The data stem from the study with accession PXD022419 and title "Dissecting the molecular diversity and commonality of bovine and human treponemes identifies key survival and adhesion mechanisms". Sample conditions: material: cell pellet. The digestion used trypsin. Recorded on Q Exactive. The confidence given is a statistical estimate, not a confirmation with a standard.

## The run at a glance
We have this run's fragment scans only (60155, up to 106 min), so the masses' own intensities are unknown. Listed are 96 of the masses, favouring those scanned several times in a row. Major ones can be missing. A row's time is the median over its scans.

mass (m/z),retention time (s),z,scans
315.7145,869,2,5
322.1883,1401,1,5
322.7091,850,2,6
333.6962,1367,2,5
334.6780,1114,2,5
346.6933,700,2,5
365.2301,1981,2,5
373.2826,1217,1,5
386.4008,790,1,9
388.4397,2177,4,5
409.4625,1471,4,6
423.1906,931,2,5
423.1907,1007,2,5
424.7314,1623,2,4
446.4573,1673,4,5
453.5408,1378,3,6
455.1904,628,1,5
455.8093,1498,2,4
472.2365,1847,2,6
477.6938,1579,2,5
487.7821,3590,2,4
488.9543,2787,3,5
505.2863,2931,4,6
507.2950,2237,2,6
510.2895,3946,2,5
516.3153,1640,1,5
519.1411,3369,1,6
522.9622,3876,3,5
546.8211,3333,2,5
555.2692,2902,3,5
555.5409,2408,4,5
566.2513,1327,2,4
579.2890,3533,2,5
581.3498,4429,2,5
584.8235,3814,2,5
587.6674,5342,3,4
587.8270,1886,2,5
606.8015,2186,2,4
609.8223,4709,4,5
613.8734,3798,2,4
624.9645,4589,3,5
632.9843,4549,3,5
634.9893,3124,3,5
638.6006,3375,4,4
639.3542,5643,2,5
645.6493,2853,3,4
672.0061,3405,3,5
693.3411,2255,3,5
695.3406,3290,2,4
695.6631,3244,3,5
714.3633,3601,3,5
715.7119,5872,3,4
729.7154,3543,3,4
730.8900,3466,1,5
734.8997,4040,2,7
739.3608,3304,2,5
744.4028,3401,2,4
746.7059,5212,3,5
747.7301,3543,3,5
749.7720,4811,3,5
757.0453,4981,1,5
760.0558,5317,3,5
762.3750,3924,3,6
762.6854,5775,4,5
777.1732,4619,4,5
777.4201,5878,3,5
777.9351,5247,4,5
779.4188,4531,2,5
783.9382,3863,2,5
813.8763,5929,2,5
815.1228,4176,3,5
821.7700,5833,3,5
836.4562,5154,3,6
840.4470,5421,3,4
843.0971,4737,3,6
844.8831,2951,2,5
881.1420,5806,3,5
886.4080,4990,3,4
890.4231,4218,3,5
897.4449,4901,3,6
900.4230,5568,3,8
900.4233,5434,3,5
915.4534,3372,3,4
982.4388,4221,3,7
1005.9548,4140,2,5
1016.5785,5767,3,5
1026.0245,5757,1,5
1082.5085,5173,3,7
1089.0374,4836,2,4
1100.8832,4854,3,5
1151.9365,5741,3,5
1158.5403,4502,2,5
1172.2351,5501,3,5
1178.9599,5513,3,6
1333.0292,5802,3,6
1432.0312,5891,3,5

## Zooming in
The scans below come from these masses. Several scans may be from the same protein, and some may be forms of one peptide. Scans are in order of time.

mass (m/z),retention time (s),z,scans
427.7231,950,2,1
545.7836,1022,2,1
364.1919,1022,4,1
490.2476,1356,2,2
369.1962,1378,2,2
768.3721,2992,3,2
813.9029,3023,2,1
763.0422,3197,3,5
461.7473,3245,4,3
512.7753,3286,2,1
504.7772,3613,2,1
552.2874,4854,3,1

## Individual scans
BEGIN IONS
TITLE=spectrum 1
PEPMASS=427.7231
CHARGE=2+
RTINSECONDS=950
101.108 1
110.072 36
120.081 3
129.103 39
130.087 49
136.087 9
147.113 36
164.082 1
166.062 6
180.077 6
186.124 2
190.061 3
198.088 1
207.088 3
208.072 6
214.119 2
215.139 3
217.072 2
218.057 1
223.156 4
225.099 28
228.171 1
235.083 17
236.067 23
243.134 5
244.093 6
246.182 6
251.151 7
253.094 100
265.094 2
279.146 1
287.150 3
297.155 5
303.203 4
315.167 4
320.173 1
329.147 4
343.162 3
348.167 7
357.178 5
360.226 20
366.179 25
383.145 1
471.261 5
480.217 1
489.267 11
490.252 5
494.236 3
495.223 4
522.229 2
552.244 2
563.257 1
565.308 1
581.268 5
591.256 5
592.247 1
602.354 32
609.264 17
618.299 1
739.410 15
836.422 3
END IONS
Suggested sequence: DHLEGGVK
Confidence: 0.99
From: Deoxyribose-phosphate aldolase (deoC, A0AAE6IUU8, Treponema phagedenis)
Marked peaks: [(101.108, "imm(K)"), (110.072, "imm(H)"), (129.103, "y1-H2O+"), (130.087, "y1-NH3+"), (147.113, "y1+"), (214.119, "internal GGV"), (215.139, "internal LE-CO"), (223.156, "internal HL-CO"), (225.099, "a2+"), (228.171, "y2-H2O+"), (235.083, "b2-H2O+"), (243.134, "internal LE"), (244.093, "internal EGG"), (246.182, "y2+"), (251.151, "internal HL"), (253.094, "b2+"), (303.203, "y3+"), (343.162, "internal EGGV"), (348.167, "b3-H2O+"), (357.178, "internal LEGG"), (360.226, "y4+"), (366.179, "b3+"), (471.261, "y5-H2O+"), (489.267, "y5+"), (495.223, "b4+"), (552.244, "b5+"), (581.268, "a6+"), (591.256, "b6-H2O+"), (602.354, "y6+"), (609.264, "b6+"), (739.410, "y7+")]

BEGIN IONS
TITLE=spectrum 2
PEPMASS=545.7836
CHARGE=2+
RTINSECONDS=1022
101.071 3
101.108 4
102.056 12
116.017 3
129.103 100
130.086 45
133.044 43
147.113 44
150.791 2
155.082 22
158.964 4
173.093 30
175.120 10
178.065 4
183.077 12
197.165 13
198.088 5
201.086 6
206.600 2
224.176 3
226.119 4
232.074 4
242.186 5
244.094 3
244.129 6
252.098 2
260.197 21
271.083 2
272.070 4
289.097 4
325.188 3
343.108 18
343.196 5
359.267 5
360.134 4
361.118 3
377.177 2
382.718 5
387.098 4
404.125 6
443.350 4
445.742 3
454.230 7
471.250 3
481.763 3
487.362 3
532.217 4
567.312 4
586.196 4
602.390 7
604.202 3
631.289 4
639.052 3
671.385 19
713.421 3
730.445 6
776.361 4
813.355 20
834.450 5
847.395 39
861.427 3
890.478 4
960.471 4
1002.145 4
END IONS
Suggested sequence: EAC(+57.02)QDKVLK
Confidence: 0.99
From: Deoxyribose-phosphate aldolase (deoC, A0AAE6IUU8, Treponema phagedenis)
Marked peaks: [(101.071, "imm(Q)"), (101.108, "imm(K)"), (102.056, "a1+"), (129.103, "y1-H2O+"), (130.086, "y1-NH3+"), (133.044, "imm(C(cam))"), (147.113, "y1+"), (173.093, "a2+"), (183.077, "b2-H2O+"), (201.086, "b2+"), (242.186, "y2-H2O+"), (260.197, "y2+"), (343.108, "b3-H2O+"), (343.196, "internal DKV"), (359.267, "y3+"), (360.134, "internal AC(+57.02)Q"), (361.118, "b3+"), (404.125, "internal C(+57.02)QD"), (445.742, "y7++"), (487.362, "y4+"), (532.217, "internal C(+57.02)QDK"), (586.196, "b5-H2O+"), (602.390, "y5+"), (604.202, "b5+"), (713.421, "y6-NH3+"), (730.445, "y6+"), (813.355, "b7-H2O+"), (890.478, "y7+")]

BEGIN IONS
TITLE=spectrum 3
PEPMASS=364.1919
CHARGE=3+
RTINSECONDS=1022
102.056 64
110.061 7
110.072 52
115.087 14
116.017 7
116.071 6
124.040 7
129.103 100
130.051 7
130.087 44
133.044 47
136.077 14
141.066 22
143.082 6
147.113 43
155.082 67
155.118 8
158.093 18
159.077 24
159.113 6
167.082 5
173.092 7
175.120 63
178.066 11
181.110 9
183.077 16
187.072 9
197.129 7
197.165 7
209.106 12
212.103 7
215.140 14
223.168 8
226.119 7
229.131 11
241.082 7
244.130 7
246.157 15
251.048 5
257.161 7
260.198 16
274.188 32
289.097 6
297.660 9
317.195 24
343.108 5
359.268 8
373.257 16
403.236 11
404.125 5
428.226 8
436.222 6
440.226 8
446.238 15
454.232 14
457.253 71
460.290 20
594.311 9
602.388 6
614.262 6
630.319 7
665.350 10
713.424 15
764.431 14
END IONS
The same neutral mass as scan 2, in a different charge state and at about the same time. The peaks in common include scan 2's y1+, y2+, y3+ and y5+.
Suggested sequence: EAC(+57.02)QDKVLK
Confidence: 0.99
From: Deoxyribose-phosphate aldolase (deoC, A0AAE6IUU8, Treponema phagedenis)
Marked peaks: [(102.056, "a1+"), (129.103, "y1-H2O+"), (130.087, "y1-NH3+"), (133.044, "imm(C(cam))"), (147.113, "y1+"), (173.092, "a2+"), (183.077, "b2-H2O+"), (260.198, "y2+"), (343.108, "b3-H2O+"), (359.268, "y3+"), (602.388, "y5+"), (713.424, "y6-NH3+")]

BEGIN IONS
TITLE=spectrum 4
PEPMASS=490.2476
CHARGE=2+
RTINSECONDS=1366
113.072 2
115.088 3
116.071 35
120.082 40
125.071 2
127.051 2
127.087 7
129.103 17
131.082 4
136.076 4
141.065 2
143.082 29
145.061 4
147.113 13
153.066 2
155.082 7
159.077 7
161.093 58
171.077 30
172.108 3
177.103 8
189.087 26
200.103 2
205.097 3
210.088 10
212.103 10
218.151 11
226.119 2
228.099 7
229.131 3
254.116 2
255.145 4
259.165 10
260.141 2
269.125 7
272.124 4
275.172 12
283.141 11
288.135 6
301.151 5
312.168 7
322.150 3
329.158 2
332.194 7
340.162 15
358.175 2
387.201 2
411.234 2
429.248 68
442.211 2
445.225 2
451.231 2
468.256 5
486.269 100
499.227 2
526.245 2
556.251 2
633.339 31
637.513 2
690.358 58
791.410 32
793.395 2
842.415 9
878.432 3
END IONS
Suggested sequence: TSTGFGPGGAK
Confidence: 0.99
From: Deoxyribose-phosphate aldolase (deoC, A0AAE6IUU8, Treponema phagedenis)
Marked peaks: [(120.082, "imm(F)"), (127.087, "internal GP-CO"), (129.103, "y1-H2O+"), (131.082, "internal TG-CO"), (141.065, "internal TG-H2O"), (147.113, "y1+"), (155.082, "internal GP"), (159.077, "internal TG"), (161.093, "a2+"), (171.077, "b2-H2O+"), (177.103, "internal GF-CO"), (189.087, "b2+"), (205.097, "internal GF"), (212.103, "internal GPG"), (218.151, "y2+"), (269.125, "internal GPGG"), (272.124, "b3-H2O+"), (275.172, "y3+"), (283.141, "internal PGGA"), (332.194, "y4+"), (387.201, "y9-H2O++"), (429.248, "y5+"), (486.269, "y6+"), (633.339, "y7+"), (690.358, "y8+"), (791.410, "y9+"), (878.432, "y10+")]

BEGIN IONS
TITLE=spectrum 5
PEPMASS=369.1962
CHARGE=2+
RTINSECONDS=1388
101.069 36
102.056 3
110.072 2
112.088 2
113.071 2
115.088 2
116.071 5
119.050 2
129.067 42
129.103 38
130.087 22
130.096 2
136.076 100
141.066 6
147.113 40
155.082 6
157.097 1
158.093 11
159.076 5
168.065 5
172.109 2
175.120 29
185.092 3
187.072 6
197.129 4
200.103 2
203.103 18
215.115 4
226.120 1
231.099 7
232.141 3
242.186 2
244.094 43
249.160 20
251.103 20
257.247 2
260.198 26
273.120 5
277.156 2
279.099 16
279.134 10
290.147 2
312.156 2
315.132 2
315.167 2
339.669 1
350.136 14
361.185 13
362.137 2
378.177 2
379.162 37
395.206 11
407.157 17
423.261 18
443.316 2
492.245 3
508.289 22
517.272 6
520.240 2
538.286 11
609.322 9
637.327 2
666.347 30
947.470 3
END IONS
Suggested sequence: AGADYIK
Confidence: 0.99
From: Deoxyribose-phosphate aldolase (deoC, A0AAE6IUU8, Treponema phagedenis)
Marked peaks: [(101.069, "a2+"), (129.067, "b2+"), (129.103, "y1-H2O+"), (130.087, "y1-NH3+"), (136.076, "imm(Y)"), (147.113, "y1+"), (159.076, "internal AD-CO"), (172.109, "a3+"), (187.072, "internal AD"), (200.103, "b3+"), (242.186, "y2-H2O+"), (244.094, "internal GAD"), (249.160, "internal YI-CO"), (251.103, "internal DY-CO"), (260.198, "y2+"), (277.156, "internal YI"), (279.099, "internal DY"), (315.132, "b4+"), (350.136, "internal ADY"), (407.157, "internal GADY"), (423.261, "y3+"), (538.286, "y4+"), (609.322, "y5+"), (666.347, "y6+")]

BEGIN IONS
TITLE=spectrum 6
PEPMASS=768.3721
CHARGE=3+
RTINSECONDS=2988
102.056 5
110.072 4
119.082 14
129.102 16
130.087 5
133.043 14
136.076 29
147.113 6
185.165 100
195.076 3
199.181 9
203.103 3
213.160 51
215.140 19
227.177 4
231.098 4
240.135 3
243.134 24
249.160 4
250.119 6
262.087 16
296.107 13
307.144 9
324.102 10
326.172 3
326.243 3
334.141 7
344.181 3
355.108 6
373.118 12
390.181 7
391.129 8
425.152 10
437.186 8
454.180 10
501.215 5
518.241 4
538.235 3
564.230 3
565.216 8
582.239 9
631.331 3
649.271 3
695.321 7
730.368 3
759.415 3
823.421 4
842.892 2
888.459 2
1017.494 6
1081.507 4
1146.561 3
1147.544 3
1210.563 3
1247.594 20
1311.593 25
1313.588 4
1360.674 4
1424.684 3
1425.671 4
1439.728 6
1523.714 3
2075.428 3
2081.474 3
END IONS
Suggested sequence: VIIETC(+57.02)YLTEEEKIQM(+15.99)C(+57.02)K
Confidence: 0.99
From: Deoxyribose-phosphate aldolase (deoC, A0AAE6IUU8, Treponema phagedenis)
Marked peaks: [(102.056, "imm(E)"), (129.102, "y1-H2O+"), (130.087, "y1-NH3+"), (133.043, "imm(C(cam))"), (136.076, "imm(Y)"), (147.113, "y1+"), (185.165, "a2+"), (199.181, "internal II-CO"), (203.103, "internal ET-CO"), (213.160, "b2+"), (215.140, "internal LT"), (227.177, "internal II"), (231.098, "internal ET"), (243.134, "internal IE"), (262.087, "internal TC(+57.02)"), (296.107, "internal C(+57.02)Y-CO"), (307.144, "y2+"), (324.102, "internal C(+57.02)Y"), (326.172, "internal IET-H2O"), (326.243, "b3+"), (344.181, "internal IET"), (373.118, "internal ETC(+57.02)-H2O"), (390.181, "y3-CH4SO+"), (391.129, "internal ETC(+57.02)"), (425.152, "internal TC(+57.02)Y"), (437.186, "internal C(+57.02)YL"), (454.180, "y3+"), (518.241, "y4-CH4SO+"), (538.235, "internal TC(+57.02)YL"), (564.230, "y4-H2O+"), (565.216, "y4-NH3+"), (582.239, "y4+"), (695.321, "y5+"), (823.421, "y6+"), (888.459, "y7-CH4SO+"), (1081.507, "y8+"), (1210.563, "y9+"), (1247.594, "y10-CH4SO+"), (1311.593, "y10+"), (1360.674, "y11-CH4SO+"), (1424.684, "y11+")]

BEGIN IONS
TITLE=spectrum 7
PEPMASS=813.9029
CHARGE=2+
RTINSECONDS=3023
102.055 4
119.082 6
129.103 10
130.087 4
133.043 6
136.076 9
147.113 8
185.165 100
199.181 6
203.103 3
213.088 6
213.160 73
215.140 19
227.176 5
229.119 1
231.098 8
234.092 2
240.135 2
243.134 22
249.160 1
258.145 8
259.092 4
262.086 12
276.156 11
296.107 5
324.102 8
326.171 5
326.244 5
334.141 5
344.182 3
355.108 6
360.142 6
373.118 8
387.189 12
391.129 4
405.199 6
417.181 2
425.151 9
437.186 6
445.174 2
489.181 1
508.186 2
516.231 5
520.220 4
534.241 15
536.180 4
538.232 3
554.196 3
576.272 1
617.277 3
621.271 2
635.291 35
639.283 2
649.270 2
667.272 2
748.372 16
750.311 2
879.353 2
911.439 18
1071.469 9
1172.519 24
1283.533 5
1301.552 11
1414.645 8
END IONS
Compared with scan 6, this peptide measures about 676.30 Da lighter. The peaks in common include that scan's b2+, b3+ and y1+. Shifted by that mass: that scan's y8+ to 405.199 (y3+ here), y10+ to 635.291 (y5+ here), y11+ to 748.372 (y6+ here).
Suggested sequence: VIIETC(+57.02)YLTEEEK
Confidence: 0.99
From: Deoxyribose-phosphate aldolase (deoC, A0AAE6IUU8, Treponema phagedenis)
Marked peaks: [(102.055, "imm(E)"), (129.103, "y1-H2O+"), (130.087, "y1-NH3+"), (133.043, "imm(C(cam))"), (136.076, "imm(Y)"), (147.113, "y1+"), (185.165, "a2+"), (199.181, "internal II-CO"), (203.103, "internal ET-CO"), (213.088, "internal ET-H2O"), (213.160, "b2+"), (215.140, "internal LT"), (227.176, "internal II"), (231.098, "internal ET"), (234.092, "internal TC(+57.02)-CO"), (243.134, "internal IE"), (258.145, "y2-H2O+"), (259.092, "internal EE"), (262.086, "internal TC(+57.02)"), (276.156, "y2+"), (296.107, "internal C(+57.02)Y-CO"), (324.102, "internal C(+57.02)Y"), (326.171, "internal IET-H2O"), (326.244, "b3+"), (344.182, "internal IET"), (360.142, "internal TEE"), (373.118, "internal ETC(+57.02)-H2O"), (387.189, "y3-H2O+"), (391.129, "internal ETC(+57.02)"), (405.199, "y3+"), (425.151, "internal TC(+57.02)Y"), (437.186, "internal C(+57.02)YL"), (489.181, "internal TEEE"), (516.231, "y4-H2O+"), (534.241, "y4+"), (538.232, "internal TC(+57.02)YL"), (554.196, "internal ETC(+57.02)Y"), (617.277, "y5-H2O+"), (635.291, "y5+"), (748.372, "y6+"), (911.439, "y7+"), (1071.469, "y8+"), (1172.519, "y9+"), (1301.552, "y10+"), (1414.645, "y11+")]

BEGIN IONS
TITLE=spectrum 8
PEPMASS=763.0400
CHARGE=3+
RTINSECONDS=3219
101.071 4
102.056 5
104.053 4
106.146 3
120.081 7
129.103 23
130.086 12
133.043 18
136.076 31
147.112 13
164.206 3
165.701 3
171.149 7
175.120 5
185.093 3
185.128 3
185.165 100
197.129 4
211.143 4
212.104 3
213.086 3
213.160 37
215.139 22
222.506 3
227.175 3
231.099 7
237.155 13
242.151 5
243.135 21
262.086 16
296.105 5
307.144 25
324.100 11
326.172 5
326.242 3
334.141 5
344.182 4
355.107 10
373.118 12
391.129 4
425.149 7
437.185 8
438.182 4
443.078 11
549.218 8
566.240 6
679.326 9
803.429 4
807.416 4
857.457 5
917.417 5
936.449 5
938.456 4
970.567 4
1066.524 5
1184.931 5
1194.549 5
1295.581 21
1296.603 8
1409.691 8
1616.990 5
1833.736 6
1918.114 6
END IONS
Against scan 6, this peptide measures about 16.00 Da lighter. Recurring here: that scan's b2+, b3+, y1+ and y2+. Shifted by that mass: scan 6's y3+ to 438.182, y4+ to 566.240, y5+ to 679.326, y6+ to 807.416, y9+ to 1194.549.
Suggested sequence: VIIETC(+57.02)YLTEEEKIQMC(+57.02)K
Confidence: 0.99
From: Deoxyribose-phosphate aldolase (deoC, A0AAE6IUU8, Treponema phagedenis)
Marked peaks: [(101.071, "imm(Q)"), (102.056, "imm(E)"), (104.053, "imm(M)"), (129.103, "y1-H2O+"), (130.086, "y1-NH3+"), (133.043, "imm(C(cam))"), (136.076, "imm(Y)"), (147.112, "y1+"), (185.165, "a2+"), (197.129, "internal LT-H2O"), (213.160, "b2+"), (215.139, "internal LT"), (227.175, "internal II"), (242.151, "internal IQ"), (262.086, "internal TC(+57.02)"), (296.105, "internal C(+57.02)Y-CO"), (307.144, "y2+"), (324.100, "internal C(+57.02)Y"), (326.172, "internal IET-H2O"), (326.242, "b3+"), (344.182, "internal IET"), (373.118, "internal ETC(+57.02)-H2O"), (391.129, "internal ETC(+57.02)"), (425.149, "internal TC(+57.02)Y"), (437.185, "internal C(+57.02)YL"), (438.182, "y3+"), (549.218, "y4-NH3+"), (566.240, "y4+"), (679.326, "y5+"), (807.416, "y6+"), (936.449, "y7+"), (1194.549, "y9+"), (1295.581, "y10+")]

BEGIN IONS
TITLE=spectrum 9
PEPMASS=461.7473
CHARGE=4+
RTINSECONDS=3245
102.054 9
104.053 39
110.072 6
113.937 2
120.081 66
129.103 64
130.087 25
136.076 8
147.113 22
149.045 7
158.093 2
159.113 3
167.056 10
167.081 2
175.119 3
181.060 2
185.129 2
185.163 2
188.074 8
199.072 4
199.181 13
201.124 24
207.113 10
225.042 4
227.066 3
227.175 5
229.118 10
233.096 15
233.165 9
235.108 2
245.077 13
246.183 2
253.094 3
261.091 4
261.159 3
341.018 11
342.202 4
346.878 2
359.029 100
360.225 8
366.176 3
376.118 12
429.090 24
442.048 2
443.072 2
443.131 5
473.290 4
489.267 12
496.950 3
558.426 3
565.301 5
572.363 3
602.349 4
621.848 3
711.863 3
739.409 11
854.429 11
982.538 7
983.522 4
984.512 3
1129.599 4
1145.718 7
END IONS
Compared with scan 1, the neutral mass is about 989.53 Da heavier. Shared peaks include that scan's y1+, y2+, y4+, y5+, y6+ and y7+.
Suggested sequence: MEDILLFKDHLEGGVK
Confidence: 0.99
From: Deoxyribose-phosphate aldolase (deoC, A0AAE6IUU8, Treponema phagedenis)
Marked peaks: [(102.054, "imm(E)"), (104.053, "imm(M)"), (110.072, "imm(H)"), (120.081, "imm(F)"), (129.103, "y1-H2O+"), (130.087, "y1-NH3+"), (147.113, "y1+"), (233.096, "a2+"), (246.183, "y2+"), (261.091, "b2+"), (342.202, "internal DIL"), (360.225, "y4+"), (366.176, "internal DHL"), (376.118, "b3+"), (489.267, "y5+"), (565.301, "y10++"), (602.349, "y6+"), (621.848, "y11++"), (739.409, "y7+"), (854.429, "y8+"), (982.538, "y9+"), (1129.599, "y10+")]

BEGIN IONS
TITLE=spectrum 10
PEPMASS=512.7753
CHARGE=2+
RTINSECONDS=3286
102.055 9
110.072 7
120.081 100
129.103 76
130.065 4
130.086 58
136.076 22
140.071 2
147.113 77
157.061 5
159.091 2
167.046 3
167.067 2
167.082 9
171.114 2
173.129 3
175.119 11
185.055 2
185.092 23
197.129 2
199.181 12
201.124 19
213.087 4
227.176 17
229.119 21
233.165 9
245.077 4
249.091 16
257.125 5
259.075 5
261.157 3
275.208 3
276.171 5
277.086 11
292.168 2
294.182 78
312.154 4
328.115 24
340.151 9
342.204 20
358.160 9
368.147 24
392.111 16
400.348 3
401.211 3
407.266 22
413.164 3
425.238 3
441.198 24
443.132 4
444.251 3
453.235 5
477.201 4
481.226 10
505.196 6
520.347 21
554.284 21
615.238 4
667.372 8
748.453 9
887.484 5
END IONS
Suggested sequence: M(+15.99)EDILLFK
Confidence: 0.99
From: Deoxyribose-phosphate aldolase (deoC, A0AAE6IUU8, Treponema phagedenis)
Marked peaks: [(102.055, "imm(E)"), (120.081, "imm(F)"), (129.103, "y1-H2O+"), (130.086, "y1-NH3+"), (147.113, "y1+"), (199.181, "internal IL-CO"), (201.124, "internal DI-CO"), (213.087, "b2-CH4SO+"), (227.176, "internal IL"), (229.119, "internal DI"), (245.077, "internal ED"), (249.091, "a2+"), (259.075, "b2-H2O+"), (276.171, "y2-H2O+"), (277.086, "b2+"), (294.182, "y2+"), (328.115, "b3-CH4SO+"), (340.151, "internal EDI-H2O"), (342.204, "internal DIL"), (358.160, "internal EDI"), (392.111, "b3+"), (407.266, "y3+"), (441.198, "b4-CH4SO+"), (477.201, "a4+"), (505.196, "b4+"), (520.347, "y4+"), (554.284, "b5-CH4SO+"), (667.372, "b6-CH4SO+"), (748.453, "y6+")]

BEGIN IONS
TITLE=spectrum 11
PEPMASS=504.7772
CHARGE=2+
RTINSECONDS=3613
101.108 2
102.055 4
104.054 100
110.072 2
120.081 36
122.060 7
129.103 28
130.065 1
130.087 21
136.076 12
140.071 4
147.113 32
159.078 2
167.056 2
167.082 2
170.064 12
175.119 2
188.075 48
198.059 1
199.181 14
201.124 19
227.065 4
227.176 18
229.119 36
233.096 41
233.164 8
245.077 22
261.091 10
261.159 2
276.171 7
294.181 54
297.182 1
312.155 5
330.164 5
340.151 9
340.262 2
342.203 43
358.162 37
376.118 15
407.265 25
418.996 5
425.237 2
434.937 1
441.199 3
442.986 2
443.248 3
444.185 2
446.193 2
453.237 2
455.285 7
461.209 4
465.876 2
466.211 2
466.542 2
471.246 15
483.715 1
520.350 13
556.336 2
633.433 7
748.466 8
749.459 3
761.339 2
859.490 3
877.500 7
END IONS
Relative to scan 10, the neutral mass is about 16.00 Da lighter. Recurring here: that scan's y1+, y2+, y3+, y4+ and y6+. Shifted by that mass: scan 10's b2+ to 261.091, b3+ to 376.118.
Suggested sequence: MEDILLFK
Confidence: 0.99
From: Deoxyribose-phosphate aldolase (deoC, A0AAE6IUU8, Treponema phagedenis)
Marked peaks: [(101.108, "imm(K)"), (102.055, "imm(E)"), (104.054, "imm(M)"), (120.081, "imm(F)"), (129.103, "y1-H2O+"), (130.087, "y1-NH3+"), (147.113, "y1+"), (199.181, "internal IL-CO"), (201.124, "internal DI-CO"), (227.065, "internal ED-H2O"), (227.176, "internal IL"), (229.119, "internal DI"), (233.096, "a2+"), (233.164, "internal LF-CO"), (245.077, "internal ED"), (261.091, "b2+"), (261.159, "internal LF"), (276.171, "y2-H2O+"), (294.181, "y2+"), (340.151, "internal EDI-H2O"), (340.262, "internal ILL"), (342.203, "internal DIL"), (358.162, "internal EDI"), (376.118, "b3+"), (407.265, "y3+"), (455.285, "internal DILL"), (471.246, "internal EDIL"), (520.350, "y4+"), (633.433, "y5+"), (748.466, "y6+"), (859.490, "y7-H2O+"), (877.500, "y7+")]

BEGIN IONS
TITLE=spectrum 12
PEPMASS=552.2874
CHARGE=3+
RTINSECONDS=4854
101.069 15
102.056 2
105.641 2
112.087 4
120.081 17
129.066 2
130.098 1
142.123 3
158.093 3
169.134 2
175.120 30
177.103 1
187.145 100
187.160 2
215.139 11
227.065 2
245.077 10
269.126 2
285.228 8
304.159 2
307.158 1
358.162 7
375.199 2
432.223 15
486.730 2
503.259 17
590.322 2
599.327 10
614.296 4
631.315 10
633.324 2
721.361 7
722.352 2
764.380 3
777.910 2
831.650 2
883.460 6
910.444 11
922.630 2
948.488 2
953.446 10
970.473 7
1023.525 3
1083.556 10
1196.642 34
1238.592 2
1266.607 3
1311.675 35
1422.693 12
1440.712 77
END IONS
Suggested sequence: unassigned

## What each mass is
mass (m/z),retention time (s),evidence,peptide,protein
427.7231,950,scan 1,DHLEGGVK,deoC
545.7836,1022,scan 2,EAC(+57.02)QDKVLK,deoC
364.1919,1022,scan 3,EAC(+57.02)QDKVLK,deoC
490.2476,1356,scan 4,TSTGFGPGGAK,deoC
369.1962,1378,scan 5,AGADYIK,deoC
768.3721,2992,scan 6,VIIETC(+57.02)YLTEEEKIQM(+15.99)C(+57.02)K,deoC
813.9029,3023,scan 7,VIIETC(+57.02)YLTEEEK,deoC
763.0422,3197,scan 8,VIIETC(+57.02)YLTEEEKIQMC(+57.02)K,deoC
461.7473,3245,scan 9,MEDILLFKDHLEGGVK,deoC
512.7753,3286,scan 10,M(+15.99)EDILLFK,deoC
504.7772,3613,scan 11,MEDILLFK,deoC
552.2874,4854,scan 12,unassigned,-

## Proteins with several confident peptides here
- Scans 1, 2, 3, 4, 5, 6, 7, 8, 9, 10 and 11: 8 peptides of Deoxyribose-phosphate aldolase (deoC, A0AAE6IUU8, Treponema phagedenis). These scans cover residues 116-142 and 147-180 of its 222 residues.